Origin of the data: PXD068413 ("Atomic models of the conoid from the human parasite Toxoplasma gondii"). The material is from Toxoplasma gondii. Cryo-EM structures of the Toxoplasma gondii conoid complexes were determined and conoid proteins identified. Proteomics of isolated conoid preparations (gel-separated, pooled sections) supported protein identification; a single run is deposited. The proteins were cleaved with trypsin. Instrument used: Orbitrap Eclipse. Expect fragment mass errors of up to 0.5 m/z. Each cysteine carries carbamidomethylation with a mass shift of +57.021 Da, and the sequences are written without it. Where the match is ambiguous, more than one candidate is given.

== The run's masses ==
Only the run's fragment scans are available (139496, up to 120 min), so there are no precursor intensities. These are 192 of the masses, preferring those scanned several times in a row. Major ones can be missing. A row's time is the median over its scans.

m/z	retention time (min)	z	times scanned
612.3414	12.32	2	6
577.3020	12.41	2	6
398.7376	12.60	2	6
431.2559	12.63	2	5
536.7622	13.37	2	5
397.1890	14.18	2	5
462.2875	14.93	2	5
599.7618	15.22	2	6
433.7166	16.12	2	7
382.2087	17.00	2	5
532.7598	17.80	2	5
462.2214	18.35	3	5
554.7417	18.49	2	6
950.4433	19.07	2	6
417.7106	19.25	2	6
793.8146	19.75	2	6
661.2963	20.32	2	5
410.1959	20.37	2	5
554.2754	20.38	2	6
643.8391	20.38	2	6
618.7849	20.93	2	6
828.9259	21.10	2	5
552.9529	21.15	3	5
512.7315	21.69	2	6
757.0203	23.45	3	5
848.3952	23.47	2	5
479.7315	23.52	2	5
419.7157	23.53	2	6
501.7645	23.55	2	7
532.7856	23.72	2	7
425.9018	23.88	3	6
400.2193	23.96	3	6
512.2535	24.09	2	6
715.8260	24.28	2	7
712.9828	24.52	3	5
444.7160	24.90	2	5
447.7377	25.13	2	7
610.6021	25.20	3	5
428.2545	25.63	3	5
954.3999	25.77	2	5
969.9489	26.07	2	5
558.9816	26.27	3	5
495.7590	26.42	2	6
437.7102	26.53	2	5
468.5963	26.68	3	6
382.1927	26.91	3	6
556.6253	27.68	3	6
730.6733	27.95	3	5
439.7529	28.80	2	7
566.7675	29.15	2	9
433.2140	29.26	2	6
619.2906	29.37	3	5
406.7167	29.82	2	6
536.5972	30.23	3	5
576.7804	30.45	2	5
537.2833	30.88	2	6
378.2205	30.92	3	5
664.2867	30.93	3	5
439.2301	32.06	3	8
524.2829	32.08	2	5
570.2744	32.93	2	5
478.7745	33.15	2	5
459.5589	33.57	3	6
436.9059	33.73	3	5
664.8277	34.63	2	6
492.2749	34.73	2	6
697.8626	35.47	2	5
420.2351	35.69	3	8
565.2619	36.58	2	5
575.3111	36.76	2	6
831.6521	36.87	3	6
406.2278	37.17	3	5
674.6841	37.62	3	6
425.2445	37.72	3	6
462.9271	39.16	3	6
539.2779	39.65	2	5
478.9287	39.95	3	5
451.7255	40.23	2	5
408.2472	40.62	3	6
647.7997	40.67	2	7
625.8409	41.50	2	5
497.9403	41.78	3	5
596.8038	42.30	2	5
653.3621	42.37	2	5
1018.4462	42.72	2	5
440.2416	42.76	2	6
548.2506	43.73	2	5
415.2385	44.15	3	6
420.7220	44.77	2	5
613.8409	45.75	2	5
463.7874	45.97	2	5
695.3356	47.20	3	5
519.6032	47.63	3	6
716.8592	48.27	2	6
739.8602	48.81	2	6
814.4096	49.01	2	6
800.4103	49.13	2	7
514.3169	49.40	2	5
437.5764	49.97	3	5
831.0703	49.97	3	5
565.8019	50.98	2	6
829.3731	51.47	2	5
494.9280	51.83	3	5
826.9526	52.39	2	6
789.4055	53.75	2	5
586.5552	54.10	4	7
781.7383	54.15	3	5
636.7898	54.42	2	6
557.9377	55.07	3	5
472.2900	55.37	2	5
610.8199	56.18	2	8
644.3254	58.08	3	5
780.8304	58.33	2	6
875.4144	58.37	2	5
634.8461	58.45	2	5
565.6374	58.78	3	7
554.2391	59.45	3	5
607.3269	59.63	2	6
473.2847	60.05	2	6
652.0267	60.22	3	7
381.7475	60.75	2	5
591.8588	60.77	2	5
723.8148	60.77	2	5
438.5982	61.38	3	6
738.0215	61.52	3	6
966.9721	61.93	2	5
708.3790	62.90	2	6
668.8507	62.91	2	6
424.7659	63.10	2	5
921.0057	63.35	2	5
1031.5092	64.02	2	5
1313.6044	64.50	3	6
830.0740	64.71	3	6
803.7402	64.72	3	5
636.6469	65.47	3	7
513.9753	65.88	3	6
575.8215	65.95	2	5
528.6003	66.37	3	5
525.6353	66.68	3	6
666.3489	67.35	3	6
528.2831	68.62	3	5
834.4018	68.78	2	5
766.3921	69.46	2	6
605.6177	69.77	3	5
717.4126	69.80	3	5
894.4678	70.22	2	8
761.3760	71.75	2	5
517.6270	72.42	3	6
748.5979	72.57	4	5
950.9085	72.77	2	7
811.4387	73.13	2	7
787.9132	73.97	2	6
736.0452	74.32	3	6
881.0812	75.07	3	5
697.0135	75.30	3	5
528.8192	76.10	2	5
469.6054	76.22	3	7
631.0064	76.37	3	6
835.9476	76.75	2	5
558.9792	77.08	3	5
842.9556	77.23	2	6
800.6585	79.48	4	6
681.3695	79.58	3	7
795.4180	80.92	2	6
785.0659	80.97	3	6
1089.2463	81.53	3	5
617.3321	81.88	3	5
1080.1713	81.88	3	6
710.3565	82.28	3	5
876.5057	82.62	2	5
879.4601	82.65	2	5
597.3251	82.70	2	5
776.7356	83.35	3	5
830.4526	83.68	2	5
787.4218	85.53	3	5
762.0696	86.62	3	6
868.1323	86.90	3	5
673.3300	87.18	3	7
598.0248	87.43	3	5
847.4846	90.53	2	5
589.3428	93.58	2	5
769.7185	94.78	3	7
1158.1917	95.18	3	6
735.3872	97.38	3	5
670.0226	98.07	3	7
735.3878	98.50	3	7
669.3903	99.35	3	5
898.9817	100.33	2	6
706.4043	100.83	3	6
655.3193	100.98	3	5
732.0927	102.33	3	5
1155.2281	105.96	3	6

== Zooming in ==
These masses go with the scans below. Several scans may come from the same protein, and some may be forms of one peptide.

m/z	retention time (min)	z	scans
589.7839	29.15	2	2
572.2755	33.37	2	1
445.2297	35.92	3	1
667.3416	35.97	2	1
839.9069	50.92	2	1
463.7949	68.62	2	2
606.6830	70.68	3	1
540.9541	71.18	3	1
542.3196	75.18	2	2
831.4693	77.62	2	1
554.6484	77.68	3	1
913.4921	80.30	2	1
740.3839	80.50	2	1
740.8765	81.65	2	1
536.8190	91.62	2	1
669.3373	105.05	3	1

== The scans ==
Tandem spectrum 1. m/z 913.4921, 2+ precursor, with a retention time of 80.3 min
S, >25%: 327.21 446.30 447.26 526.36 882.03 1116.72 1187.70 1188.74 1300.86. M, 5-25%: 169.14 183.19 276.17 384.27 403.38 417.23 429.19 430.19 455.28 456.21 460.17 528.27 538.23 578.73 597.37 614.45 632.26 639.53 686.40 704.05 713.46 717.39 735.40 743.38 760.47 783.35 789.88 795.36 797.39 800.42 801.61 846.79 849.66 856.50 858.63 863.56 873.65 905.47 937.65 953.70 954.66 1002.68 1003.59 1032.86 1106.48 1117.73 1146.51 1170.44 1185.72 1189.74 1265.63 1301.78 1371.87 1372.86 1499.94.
Candidate peptides: {"AAIAQAIANELQSVPSSR": 0.99}
Protein: WD40 repeat-containing protein SMU1 (TGME49_290850, A0A125YRT3)
Fragment matches: 446.30 y4, 1300.86 y12, 1187.70 y11, 327.21 b4, 526.36 b6, 447.26 y4 13C, 1116.72 y10, 760.47 y7, 639.53 b7, 1117.73 y10 13C, 1301.78 y12 13C, 953.70 b10, 1371.87 y13, 873.65 y8, 1499.94 y14, 686.40 y13^2+, 455.28 b5, 1002.68 y9, 954.66 b10 13C, 614.45 y6-H2O

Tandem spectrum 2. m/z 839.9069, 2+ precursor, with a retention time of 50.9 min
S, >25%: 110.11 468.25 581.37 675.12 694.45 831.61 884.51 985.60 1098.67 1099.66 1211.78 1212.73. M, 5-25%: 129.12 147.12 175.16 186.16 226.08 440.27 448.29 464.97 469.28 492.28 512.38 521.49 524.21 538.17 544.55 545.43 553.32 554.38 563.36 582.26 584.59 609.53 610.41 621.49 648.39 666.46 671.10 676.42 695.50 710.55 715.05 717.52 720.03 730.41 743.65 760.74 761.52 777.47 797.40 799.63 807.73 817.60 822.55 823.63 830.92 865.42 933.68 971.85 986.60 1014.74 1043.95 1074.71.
Candidate peptides: {"DNTHLLTSSFDTTAR": 0.99}
Protein: WD40 repeat-containing protein SMU1 (TGME49_290850, A0A125YRT3)
Fragment matches: 1098.67 y10, 985.60 y9, 1211.78 y11, 581.37 b5, 468.25 b4, 1099.66 y10 13C, 694.45 b6, 675.12 y12^2+, 884.51 y8, 110.11 imm. H, 1212.73 y11 13C, 440.27 a4, 830.92 prec-H2O^2+, 986.60 y9 13C, 553.32 a5, 448.29 y4, 797.40 y7, 710.55 y6, 676.42 b6-H2O, 563.36 y5 or b5-H2O, 777.47 b7-H2O, 666.46 a6, 582.26 b5 13C, 695.50 b6 13C, 175.16 y1, 865.42 b8-NH3, 469.28 b4 13C

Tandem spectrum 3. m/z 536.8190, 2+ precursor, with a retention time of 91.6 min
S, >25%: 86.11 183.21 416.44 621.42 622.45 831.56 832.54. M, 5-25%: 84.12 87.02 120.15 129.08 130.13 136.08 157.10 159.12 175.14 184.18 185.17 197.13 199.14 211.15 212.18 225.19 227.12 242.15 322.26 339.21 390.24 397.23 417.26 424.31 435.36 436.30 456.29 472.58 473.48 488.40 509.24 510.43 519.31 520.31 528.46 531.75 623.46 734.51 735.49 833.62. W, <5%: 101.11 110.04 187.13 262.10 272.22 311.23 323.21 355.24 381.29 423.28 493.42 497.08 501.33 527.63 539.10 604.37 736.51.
Candidate peptides: {"GALPIWLFR": 0.99}
Protein: Transmembrane protein (TGME49_251770, S8EPD3)
Fragment matches: 86.11 imm. L/I, 831.56 y6, 621.42 y4, 416.44 y6^2+, 734.51 y5, 175.14 y1, 435.36 y3, 120.15 imm. F, 735.49 y5 13C, 129.08 b2, 322.26 y2, 242.15 b3, 159.12 imm. W, 157.10 y1-H2O, 339.21 b4, 424.31 a5, 604.37 y4-NH3, 101.11 a2

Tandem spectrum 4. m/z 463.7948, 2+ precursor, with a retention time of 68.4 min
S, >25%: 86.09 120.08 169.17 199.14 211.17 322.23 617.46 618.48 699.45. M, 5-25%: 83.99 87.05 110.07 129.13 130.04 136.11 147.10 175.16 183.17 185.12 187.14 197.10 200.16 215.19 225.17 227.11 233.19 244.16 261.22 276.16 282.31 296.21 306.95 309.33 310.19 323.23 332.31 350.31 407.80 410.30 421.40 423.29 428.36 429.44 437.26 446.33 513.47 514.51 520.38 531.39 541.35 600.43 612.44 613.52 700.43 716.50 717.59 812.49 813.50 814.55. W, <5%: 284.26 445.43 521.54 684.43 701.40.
Candidate peptides: {"LPVPVVFR": 0.99}
Protein: 50S ribosomal protein L16, putative (TGME49_220150, A0A125YNI9)
Fragment matches: 617.46 y5, 618.48 y5 13C, 120.08 imm. F, 211.17 b2, 699.45 y6-NH3, 322.23 y2, 309.33 y5^2+, 183.17 a2, 175.16 y1, 716.50 y6, 813.50 y7, 814.55 y7 13C, 421.40 y3, 520.38 y4, 600.43 y5-NH3, 282.31 a3

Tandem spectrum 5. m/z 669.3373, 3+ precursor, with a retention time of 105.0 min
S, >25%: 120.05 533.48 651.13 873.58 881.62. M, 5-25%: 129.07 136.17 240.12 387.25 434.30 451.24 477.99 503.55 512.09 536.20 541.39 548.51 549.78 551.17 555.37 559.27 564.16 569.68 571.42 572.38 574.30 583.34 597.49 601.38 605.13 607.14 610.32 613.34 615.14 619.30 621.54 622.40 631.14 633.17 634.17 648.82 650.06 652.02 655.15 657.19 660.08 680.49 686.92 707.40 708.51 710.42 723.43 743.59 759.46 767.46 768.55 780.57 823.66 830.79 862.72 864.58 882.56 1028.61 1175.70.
Candidate peptides: {"ASVELTASAFFNSFVDTAK picked at isotope +1": 0.90}
Fragment matches: 120.05 imm. F, 533.48 y5, 881.62 y8, 387.25 b4, 767.46 y7, 1028.61 y9, 882.56 y8 13C, 680.49 y6, 759.46 b8, 1175.70 y10, 601.38 b6, 434.30 y4

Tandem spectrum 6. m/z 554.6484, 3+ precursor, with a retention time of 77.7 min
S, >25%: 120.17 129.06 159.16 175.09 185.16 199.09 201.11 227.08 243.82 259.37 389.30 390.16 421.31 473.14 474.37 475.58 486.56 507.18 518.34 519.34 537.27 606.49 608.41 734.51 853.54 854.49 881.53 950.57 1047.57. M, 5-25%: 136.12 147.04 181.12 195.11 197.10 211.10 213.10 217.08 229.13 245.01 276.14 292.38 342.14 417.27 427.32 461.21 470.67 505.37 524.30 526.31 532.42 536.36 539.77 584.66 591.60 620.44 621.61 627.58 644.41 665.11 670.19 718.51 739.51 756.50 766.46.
Candidate peptides: {"LLPPPPPPPEYVFAK": 0.99}
Protein: Metallo-beta-lactamase domain-containing protein (TGME49_231150, A0A125YRU0)
Fragment matches: 853.54 y7, 199.09 a2, 120.17 imm. F, 518.34 b5 or b10^2+, 129.06 y1-H2O, 854.49 y7 13C, 421.31 b4, 227.08 b2, 950.57 y8, 1047.57 y9, 621.61 y11^2+, 524.30 y9^2+, 147.04 y1, 427.32 y7^2+, 670.19 y12^2+, 136.12 imm. Y, 718.51 y13^2+, 756.50 y6

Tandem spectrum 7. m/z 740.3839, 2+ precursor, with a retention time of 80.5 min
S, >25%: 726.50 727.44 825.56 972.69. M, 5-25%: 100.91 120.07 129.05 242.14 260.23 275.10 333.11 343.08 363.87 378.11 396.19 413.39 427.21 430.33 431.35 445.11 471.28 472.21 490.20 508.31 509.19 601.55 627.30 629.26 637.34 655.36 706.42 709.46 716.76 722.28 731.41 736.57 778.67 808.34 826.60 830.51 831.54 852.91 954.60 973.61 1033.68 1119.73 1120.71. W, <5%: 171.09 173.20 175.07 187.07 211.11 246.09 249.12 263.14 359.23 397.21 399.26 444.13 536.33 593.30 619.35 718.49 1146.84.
Candidate peptides: {"DGSTFFVPNGVLAR": 0.99}
Protein: Metallo-beta-lactamase domain-containing protein (TGME49_231150, A0A125YRU0)
Fragment matches: 726.50 y7, 972.69 y9, 727.44 y7 13C, 825.56 y8, 973.61 y9 13C, 120.07 imm. F, 1119.73 y10, 490.20 b5-H2O, 826.60 y8 13C, 508.31 b5, 343.08 b4-H2O, 363.87 y7^2+, 1120.71 y10 13C, 637.34 b6-H2O, 242.14 b3-H2O, 655.36 b6, 627.30 a6, 954.60 y9-H2O, 413.39 y8^2+, 709.46 y7-NH3, 731.41 prec-H2O^2+, 260.23 b3, 246.09 y2, 175.07 y1, 173.20 b2, 359.23 y3

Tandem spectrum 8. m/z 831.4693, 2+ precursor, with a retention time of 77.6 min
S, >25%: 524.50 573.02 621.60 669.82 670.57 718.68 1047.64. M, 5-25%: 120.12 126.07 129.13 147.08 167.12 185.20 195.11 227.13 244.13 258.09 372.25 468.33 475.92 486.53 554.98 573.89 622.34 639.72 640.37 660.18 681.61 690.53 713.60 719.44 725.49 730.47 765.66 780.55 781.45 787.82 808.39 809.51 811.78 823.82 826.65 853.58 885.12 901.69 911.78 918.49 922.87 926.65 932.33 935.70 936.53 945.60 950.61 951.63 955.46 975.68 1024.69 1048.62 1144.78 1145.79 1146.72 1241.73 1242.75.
The same neutral mass as scan 6, in a different charge state and at about the same time. Shared peaks include scan 6's y1, y7, y8, y9, y9^2+, y11^2+, y12^2+ and y13^2+.
Candidate peptides: {"LLPPPPPPPEYVFAK": 0.99}
Protein: Metallo-beta-lactamase domain-containing protein (TGME49_231150, A0A125YRU0)
Fragment matches: 718.68 y13^2+, 621.60 y11^2+, 573.02 y10^2+, 669.82 y12^2+, 524.50 y9^2+, 1047.64 y9, 1048.62 y9 13C, 1241.73 y11, 1144.78 y10, 129.13 y1-H2O, 475.92 y8^2+, 120.12 imm. F, 147.08 y1, 950.61 y8, 809.51 b8, 853.58 y7, 227.13 b2

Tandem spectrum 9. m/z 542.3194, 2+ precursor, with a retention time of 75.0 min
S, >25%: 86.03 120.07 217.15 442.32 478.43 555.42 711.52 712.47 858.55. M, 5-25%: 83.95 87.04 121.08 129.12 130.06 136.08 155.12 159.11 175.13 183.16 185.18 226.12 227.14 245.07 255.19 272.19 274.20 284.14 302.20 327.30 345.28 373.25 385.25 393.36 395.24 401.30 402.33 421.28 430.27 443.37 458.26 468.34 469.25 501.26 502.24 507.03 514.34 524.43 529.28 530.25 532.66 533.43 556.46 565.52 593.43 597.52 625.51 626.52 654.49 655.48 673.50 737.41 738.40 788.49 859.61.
Candidate peptides: {"AGPFGVLGLPR": 0.99}
Protein: Metallo-beta-lactamase domain-containing protein (TGME49_231150, A0A125YRU0)
Fragment matches: 711.52 y7, 555.42 y5, 478.43 y9^2+, 442.32 y4, 858.55 y8, 86.03 imm. L/I, 120.07 imm. F, 712.47 y7 13C, 859.61 y8 13C, 272.19 y2, 654.49 y6, 556.46 y5 13C, 430.27 b5, 533.43 prec-H2O^2+, 226.12 b3, 175.13 y1, 255.19 y2-NH3, 655.48 y6 13C, 529.28 b6, 443.37 y4 13C, 345.28 a4, 507.03 y10^2+, 385.25 y3, 373.25 b4, 129.12 b2

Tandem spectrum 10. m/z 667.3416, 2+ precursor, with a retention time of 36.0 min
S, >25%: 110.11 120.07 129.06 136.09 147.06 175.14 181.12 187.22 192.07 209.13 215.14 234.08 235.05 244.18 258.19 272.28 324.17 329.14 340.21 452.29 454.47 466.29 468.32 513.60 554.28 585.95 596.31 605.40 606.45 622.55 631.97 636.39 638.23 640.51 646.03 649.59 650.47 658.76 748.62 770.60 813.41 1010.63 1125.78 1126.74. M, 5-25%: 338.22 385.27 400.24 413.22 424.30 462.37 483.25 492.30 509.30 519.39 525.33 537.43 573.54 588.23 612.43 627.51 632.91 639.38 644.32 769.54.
Candidate peptides: {"AHDGAITSISFSK": 0.99}
Protein: WD40 repeat-containing protein SMU1 (TGME49_290850, A0A125YRT3)
Fragment matches: 209.13 b2, 1125.78 y11, 631.97 y12^2+, 324.17 b3, 129.06 y1-H2O, 468.32 y4, 147.06 y1, 110.11 imm. H, 1126.74 y11 13C, 1010.63 y10, 234.08 y2, 120.07 imm. F, 181.12 a2, 452.29 b5, 769.54 y7, 385.27 y7^2+, 424.30 a5

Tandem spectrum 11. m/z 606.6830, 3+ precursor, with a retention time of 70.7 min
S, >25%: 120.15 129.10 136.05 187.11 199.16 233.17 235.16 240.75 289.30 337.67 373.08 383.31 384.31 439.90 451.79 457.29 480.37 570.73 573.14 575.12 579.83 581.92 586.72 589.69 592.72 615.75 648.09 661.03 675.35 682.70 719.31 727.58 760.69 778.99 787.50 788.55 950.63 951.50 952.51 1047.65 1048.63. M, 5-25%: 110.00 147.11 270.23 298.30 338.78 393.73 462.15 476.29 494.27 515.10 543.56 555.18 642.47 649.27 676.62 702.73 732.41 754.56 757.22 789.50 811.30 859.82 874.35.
Against scan 8, this peptide measures about 156.10 Da heavier. The peaks in common include that scan's y1, y8, y9 and y10^2+. Moved by the same mass: scan 8's b2 to 383.31 (b3 here).
Candidate peptides: {"RLLPPPPPPPEYVFAK": 0.99}
Protein: Metallo-beta-lactamase domain-containing protein (TGME49_231150, A0A125YRU0)
Fragment matches: 383.31 b3, 240.75 b4^2+, 129.10 a1 or y1-H2O, 950.63 y8, 289.30 b5^2+, 120.15 imm. F, 136.05 imm. Y, 480.37 b4, 573.14 y10^2+, 1047.65 y9, 727.58 b13^2+, 384.31 b3 13C, 754.56 b7-NH3, 270.23 b2, 147.11 y1

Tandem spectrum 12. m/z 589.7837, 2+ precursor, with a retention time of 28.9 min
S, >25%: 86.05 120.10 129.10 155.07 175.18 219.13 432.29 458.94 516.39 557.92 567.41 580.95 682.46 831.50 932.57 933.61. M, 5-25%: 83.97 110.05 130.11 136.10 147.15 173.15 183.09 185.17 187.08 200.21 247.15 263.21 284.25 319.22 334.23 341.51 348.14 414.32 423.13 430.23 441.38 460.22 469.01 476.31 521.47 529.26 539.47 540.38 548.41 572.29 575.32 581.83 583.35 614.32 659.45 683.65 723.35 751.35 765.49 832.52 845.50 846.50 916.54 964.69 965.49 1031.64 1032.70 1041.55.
Candidate peptides: {"FDAYDHAALR": 0.99}
Protein: Metallo-beta-lactamase domain-containing protein (TGME49_231150, A0A125YRU0)
Fragment matches: 580.95 prec-H2O^2+, 458.94 y8^2+, 567.41 y5, 86.05 imm. L/I, 682.46 y6, 516.39 y9^2+, 175.18 y1, 263.21 b2, 845.50 y7, 334.23 b3, 1031.64 y9, 136.10 imm. Y, 916.54 y8, 683.65 y6 13C, 284.25 y5^2+, 110.05 imm. H, 846.50 y7 13C, 430.23 y4, 1032.70 y9 13C

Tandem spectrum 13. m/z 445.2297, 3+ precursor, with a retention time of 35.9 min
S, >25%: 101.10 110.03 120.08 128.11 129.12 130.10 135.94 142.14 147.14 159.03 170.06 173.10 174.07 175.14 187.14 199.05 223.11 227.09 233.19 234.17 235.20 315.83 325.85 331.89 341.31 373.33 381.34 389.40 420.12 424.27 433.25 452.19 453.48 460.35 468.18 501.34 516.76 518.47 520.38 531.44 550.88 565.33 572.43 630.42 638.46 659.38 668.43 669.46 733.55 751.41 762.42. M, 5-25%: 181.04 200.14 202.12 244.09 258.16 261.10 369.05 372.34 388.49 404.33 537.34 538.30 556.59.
Same neutral mass as scan 10, in a different charge state and at about the same time. Recurring here: scan 10's b5, y1, y2 and y4.
Candidate peptides: {"AHDGAITSISFSK": 0.99}
Protein: WD40 repeat-containing protein SMU1 (TGME49_290850, A0A125YRT3)
Fragment matches: 452.19 b5, 120.08 imm. F, 468.18 y4, 129.12 y1-H2O, 110.03 imm. H, 668.43 y6, 381.34 y3, 147.14 y1, 234.17 y2, 550.88 b11^2+, 565.33 b6, 181.04 a2

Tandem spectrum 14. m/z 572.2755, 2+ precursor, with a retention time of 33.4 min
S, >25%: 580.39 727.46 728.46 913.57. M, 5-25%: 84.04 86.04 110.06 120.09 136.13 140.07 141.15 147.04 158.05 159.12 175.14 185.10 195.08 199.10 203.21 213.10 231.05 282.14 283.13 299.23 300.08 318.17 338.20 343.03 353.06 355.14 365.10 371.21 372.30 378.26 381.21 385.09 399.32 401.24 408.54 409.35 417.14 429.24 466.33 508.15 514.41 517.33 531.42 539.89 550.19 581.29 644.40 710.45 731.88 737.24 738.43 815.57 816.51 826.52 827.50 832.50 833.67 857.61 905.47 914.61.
Candidate peptides: {"ETSVFNQYR": 0.99}
Protein: WD40 repeat-containing protein SMU1 (TGME49_290850, A0A125YRT3)
Fragment matches: 727.46 y5, 580.39 y4, 728.46 y5 13C, 913.57 y7, 826.52 y6, 581.29 y4 13C, 914.61 y7 13C, 175.14 y1, 399.32 b4-H2O, 213.10 b2-H2O, 136.13 imm. Y, 466.33 y3, 827.50 y6 13C, 338.20 y2, 203.21 a2, 231.05 b2, 710.45 y5-NH3, 318.17 b3, 120.09 imm. F, 417.14 b4

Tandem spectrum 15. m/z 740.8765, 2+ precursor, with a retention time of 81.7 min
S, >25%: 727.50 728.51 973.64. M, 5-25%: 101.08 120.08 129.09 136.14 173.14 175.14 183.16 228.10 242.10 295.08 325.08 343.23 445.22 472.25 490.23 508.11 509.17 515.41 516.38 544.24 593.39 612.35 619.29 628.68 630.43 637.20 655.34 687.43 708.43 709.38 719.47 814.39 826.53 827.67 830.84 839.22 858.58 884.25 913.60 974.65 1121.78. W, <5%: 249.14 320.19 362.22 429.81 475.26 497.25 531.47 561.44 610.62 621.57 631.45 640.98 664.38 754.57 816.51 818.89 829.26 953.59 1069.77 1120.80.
Against scan 7, the neutral mass is about 0.99 Da heavier. The peaks in common include scan 7's b2, b6 and y1.
Candidate peptides: {"DGSTFFVPN(+0.98)GVLAR": 0.98}
Protein: Metallo-beta-lactamase domain-containing protein (TGME49_231150, A0A125YRU0)
Fragment matches: 727.50 y7, 728.51 y7 13C, 973.64 y9, 826.53 y8, 515.41 y5, 630.43 y6, 974.65 y9 13C, 120.08 imm. F, 490.23 b5-H2O, 655.34 b6, 827.67 y8 13C, 175.14 y1, 343.23 b4-H2O, 516.38 y5 13C, 242.10 b3-H2O, 612.35 y6-H2O, 173.14 b2, 1120.80 y10, 631.45 y6 13C

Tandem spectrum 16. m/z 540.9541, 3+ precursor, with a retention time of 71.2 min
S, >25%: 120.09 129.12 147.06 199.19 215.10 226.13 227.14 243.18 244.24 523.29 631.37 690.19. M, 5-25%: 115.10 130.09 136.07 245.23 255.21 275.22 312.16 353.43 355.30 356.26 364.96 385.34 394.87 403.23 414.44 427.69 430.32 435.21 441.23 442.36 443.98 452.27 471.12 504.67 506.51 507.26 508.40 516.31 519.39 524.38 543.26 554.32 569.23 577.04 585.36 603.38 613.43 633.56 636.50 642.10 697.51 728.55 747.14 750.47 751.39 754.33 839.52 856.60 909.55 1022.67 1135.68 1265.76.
Candidate peptides: {"LELLCNKPFFDPK": 0.98}
Protein: WD40 repeat-containing protein SMU1 (TGME49_290850, A0A125YRT3)
Fragment matches: 244.24 y2, 631.37 b10^2+, 243.18 b2, 215.10 a2, 227.14 y2-NH3, 120.09 imm. F, 226.13 y2-H2O, 690.19 y11^2+, 147.06 y1, 129.12 y1-H2O, 750.47 y6, 356.26 b3, 577.04 y9^2+, 1265.76 y10, 754.33 y12^2+, 506.51 y4, 633.56 y10^2+, 751.39 y6 13C

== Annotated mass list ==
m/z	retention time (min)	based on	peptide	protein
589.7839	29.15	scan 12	FDAYDHAALR	Metallo-beta-lactamase domain-containing protein (A0A125YRU0)
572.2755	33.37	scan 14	ETSVFNQYR	WD40 repeat-containing protein SMU1 (A0A125YRT3)
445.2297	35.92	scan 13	AHDGAITSISFSK	WD40 repeat-containing protein SMU1 (A0A125YRT3)
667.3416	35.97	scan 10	AHDGAITSISFSK	WD40 repeat-containing protein SMU1 (A0A125YRT3)
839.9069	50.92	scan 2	DNTHLLTSSFDTTAR	WD40 repeat-containing protein SMU1 (A0A125YRT3)
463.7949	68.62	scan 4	LPVPVVFR	50S ribosomal protein L16, putative (A0A125YNI9)
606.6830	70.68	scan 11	RLLPPPPPPPEYVFAK	Metallo-beta-lactamase domain-containing protein (A0A125YRU0)
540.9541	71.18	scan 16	LELLCNKPFFDPK	WD40 repeat-containing protein SMU1 (A0A125YRT3)
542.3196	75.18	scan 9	AGPFGVLGLPR	Metallo-beta-lactamase domain-containing protein (A0A125YRU0)
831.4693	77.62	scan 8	LLPPPPPPPEYVFAK	Metallo-beta-lactamase domain-containing protein (A0A125YRU0)
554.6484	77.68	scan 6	LLPPPPPPPEYVFAK	Metallo-beta-lactamase domain-containing protein (A0A125YRU0)
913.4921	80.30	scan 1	AAIAQAIANELQSVPSSR	WD40 repeat-containing protein SMU1 (A0A125YRT3)
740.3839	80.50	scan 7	DGSTFFVPNGVLAR	Metallo-beta-lactamase domain-containing protein (A0A125YRU0)
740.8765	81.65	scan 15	DGSTFFVPN(+0.98)GVLAR	Metallo-beta-lactamase domain-containing protein (A0A125YRU0)
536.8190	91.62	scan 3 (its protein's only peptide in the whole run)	GALPIWLFR	Transmembrane protein (S8EPD3) (rests on one peptide)
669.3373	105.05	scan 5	ASVELTASAFFNSFVDTAK picked at isotope +1	-

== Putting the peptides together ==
- Scans 1, 2, 10, 13, 14 and 16: 5 peptides of WD40 repeat-containing protein SMU1 (TGME49_290850, A0A125YRT3). These scans cover residues 101-109, 119-131, 144-161 and 306-333 of its 521 residues.
- Scans 6, 7, 8, 9, 11, 12 and 15: 5 peptides of Metallo-beta-lactamase domain-containing protein (TGME49_231150, A0A125YRU0). These scans cover residues 233-248, 315-325, 349-358 and 364-377 of its 662 residues.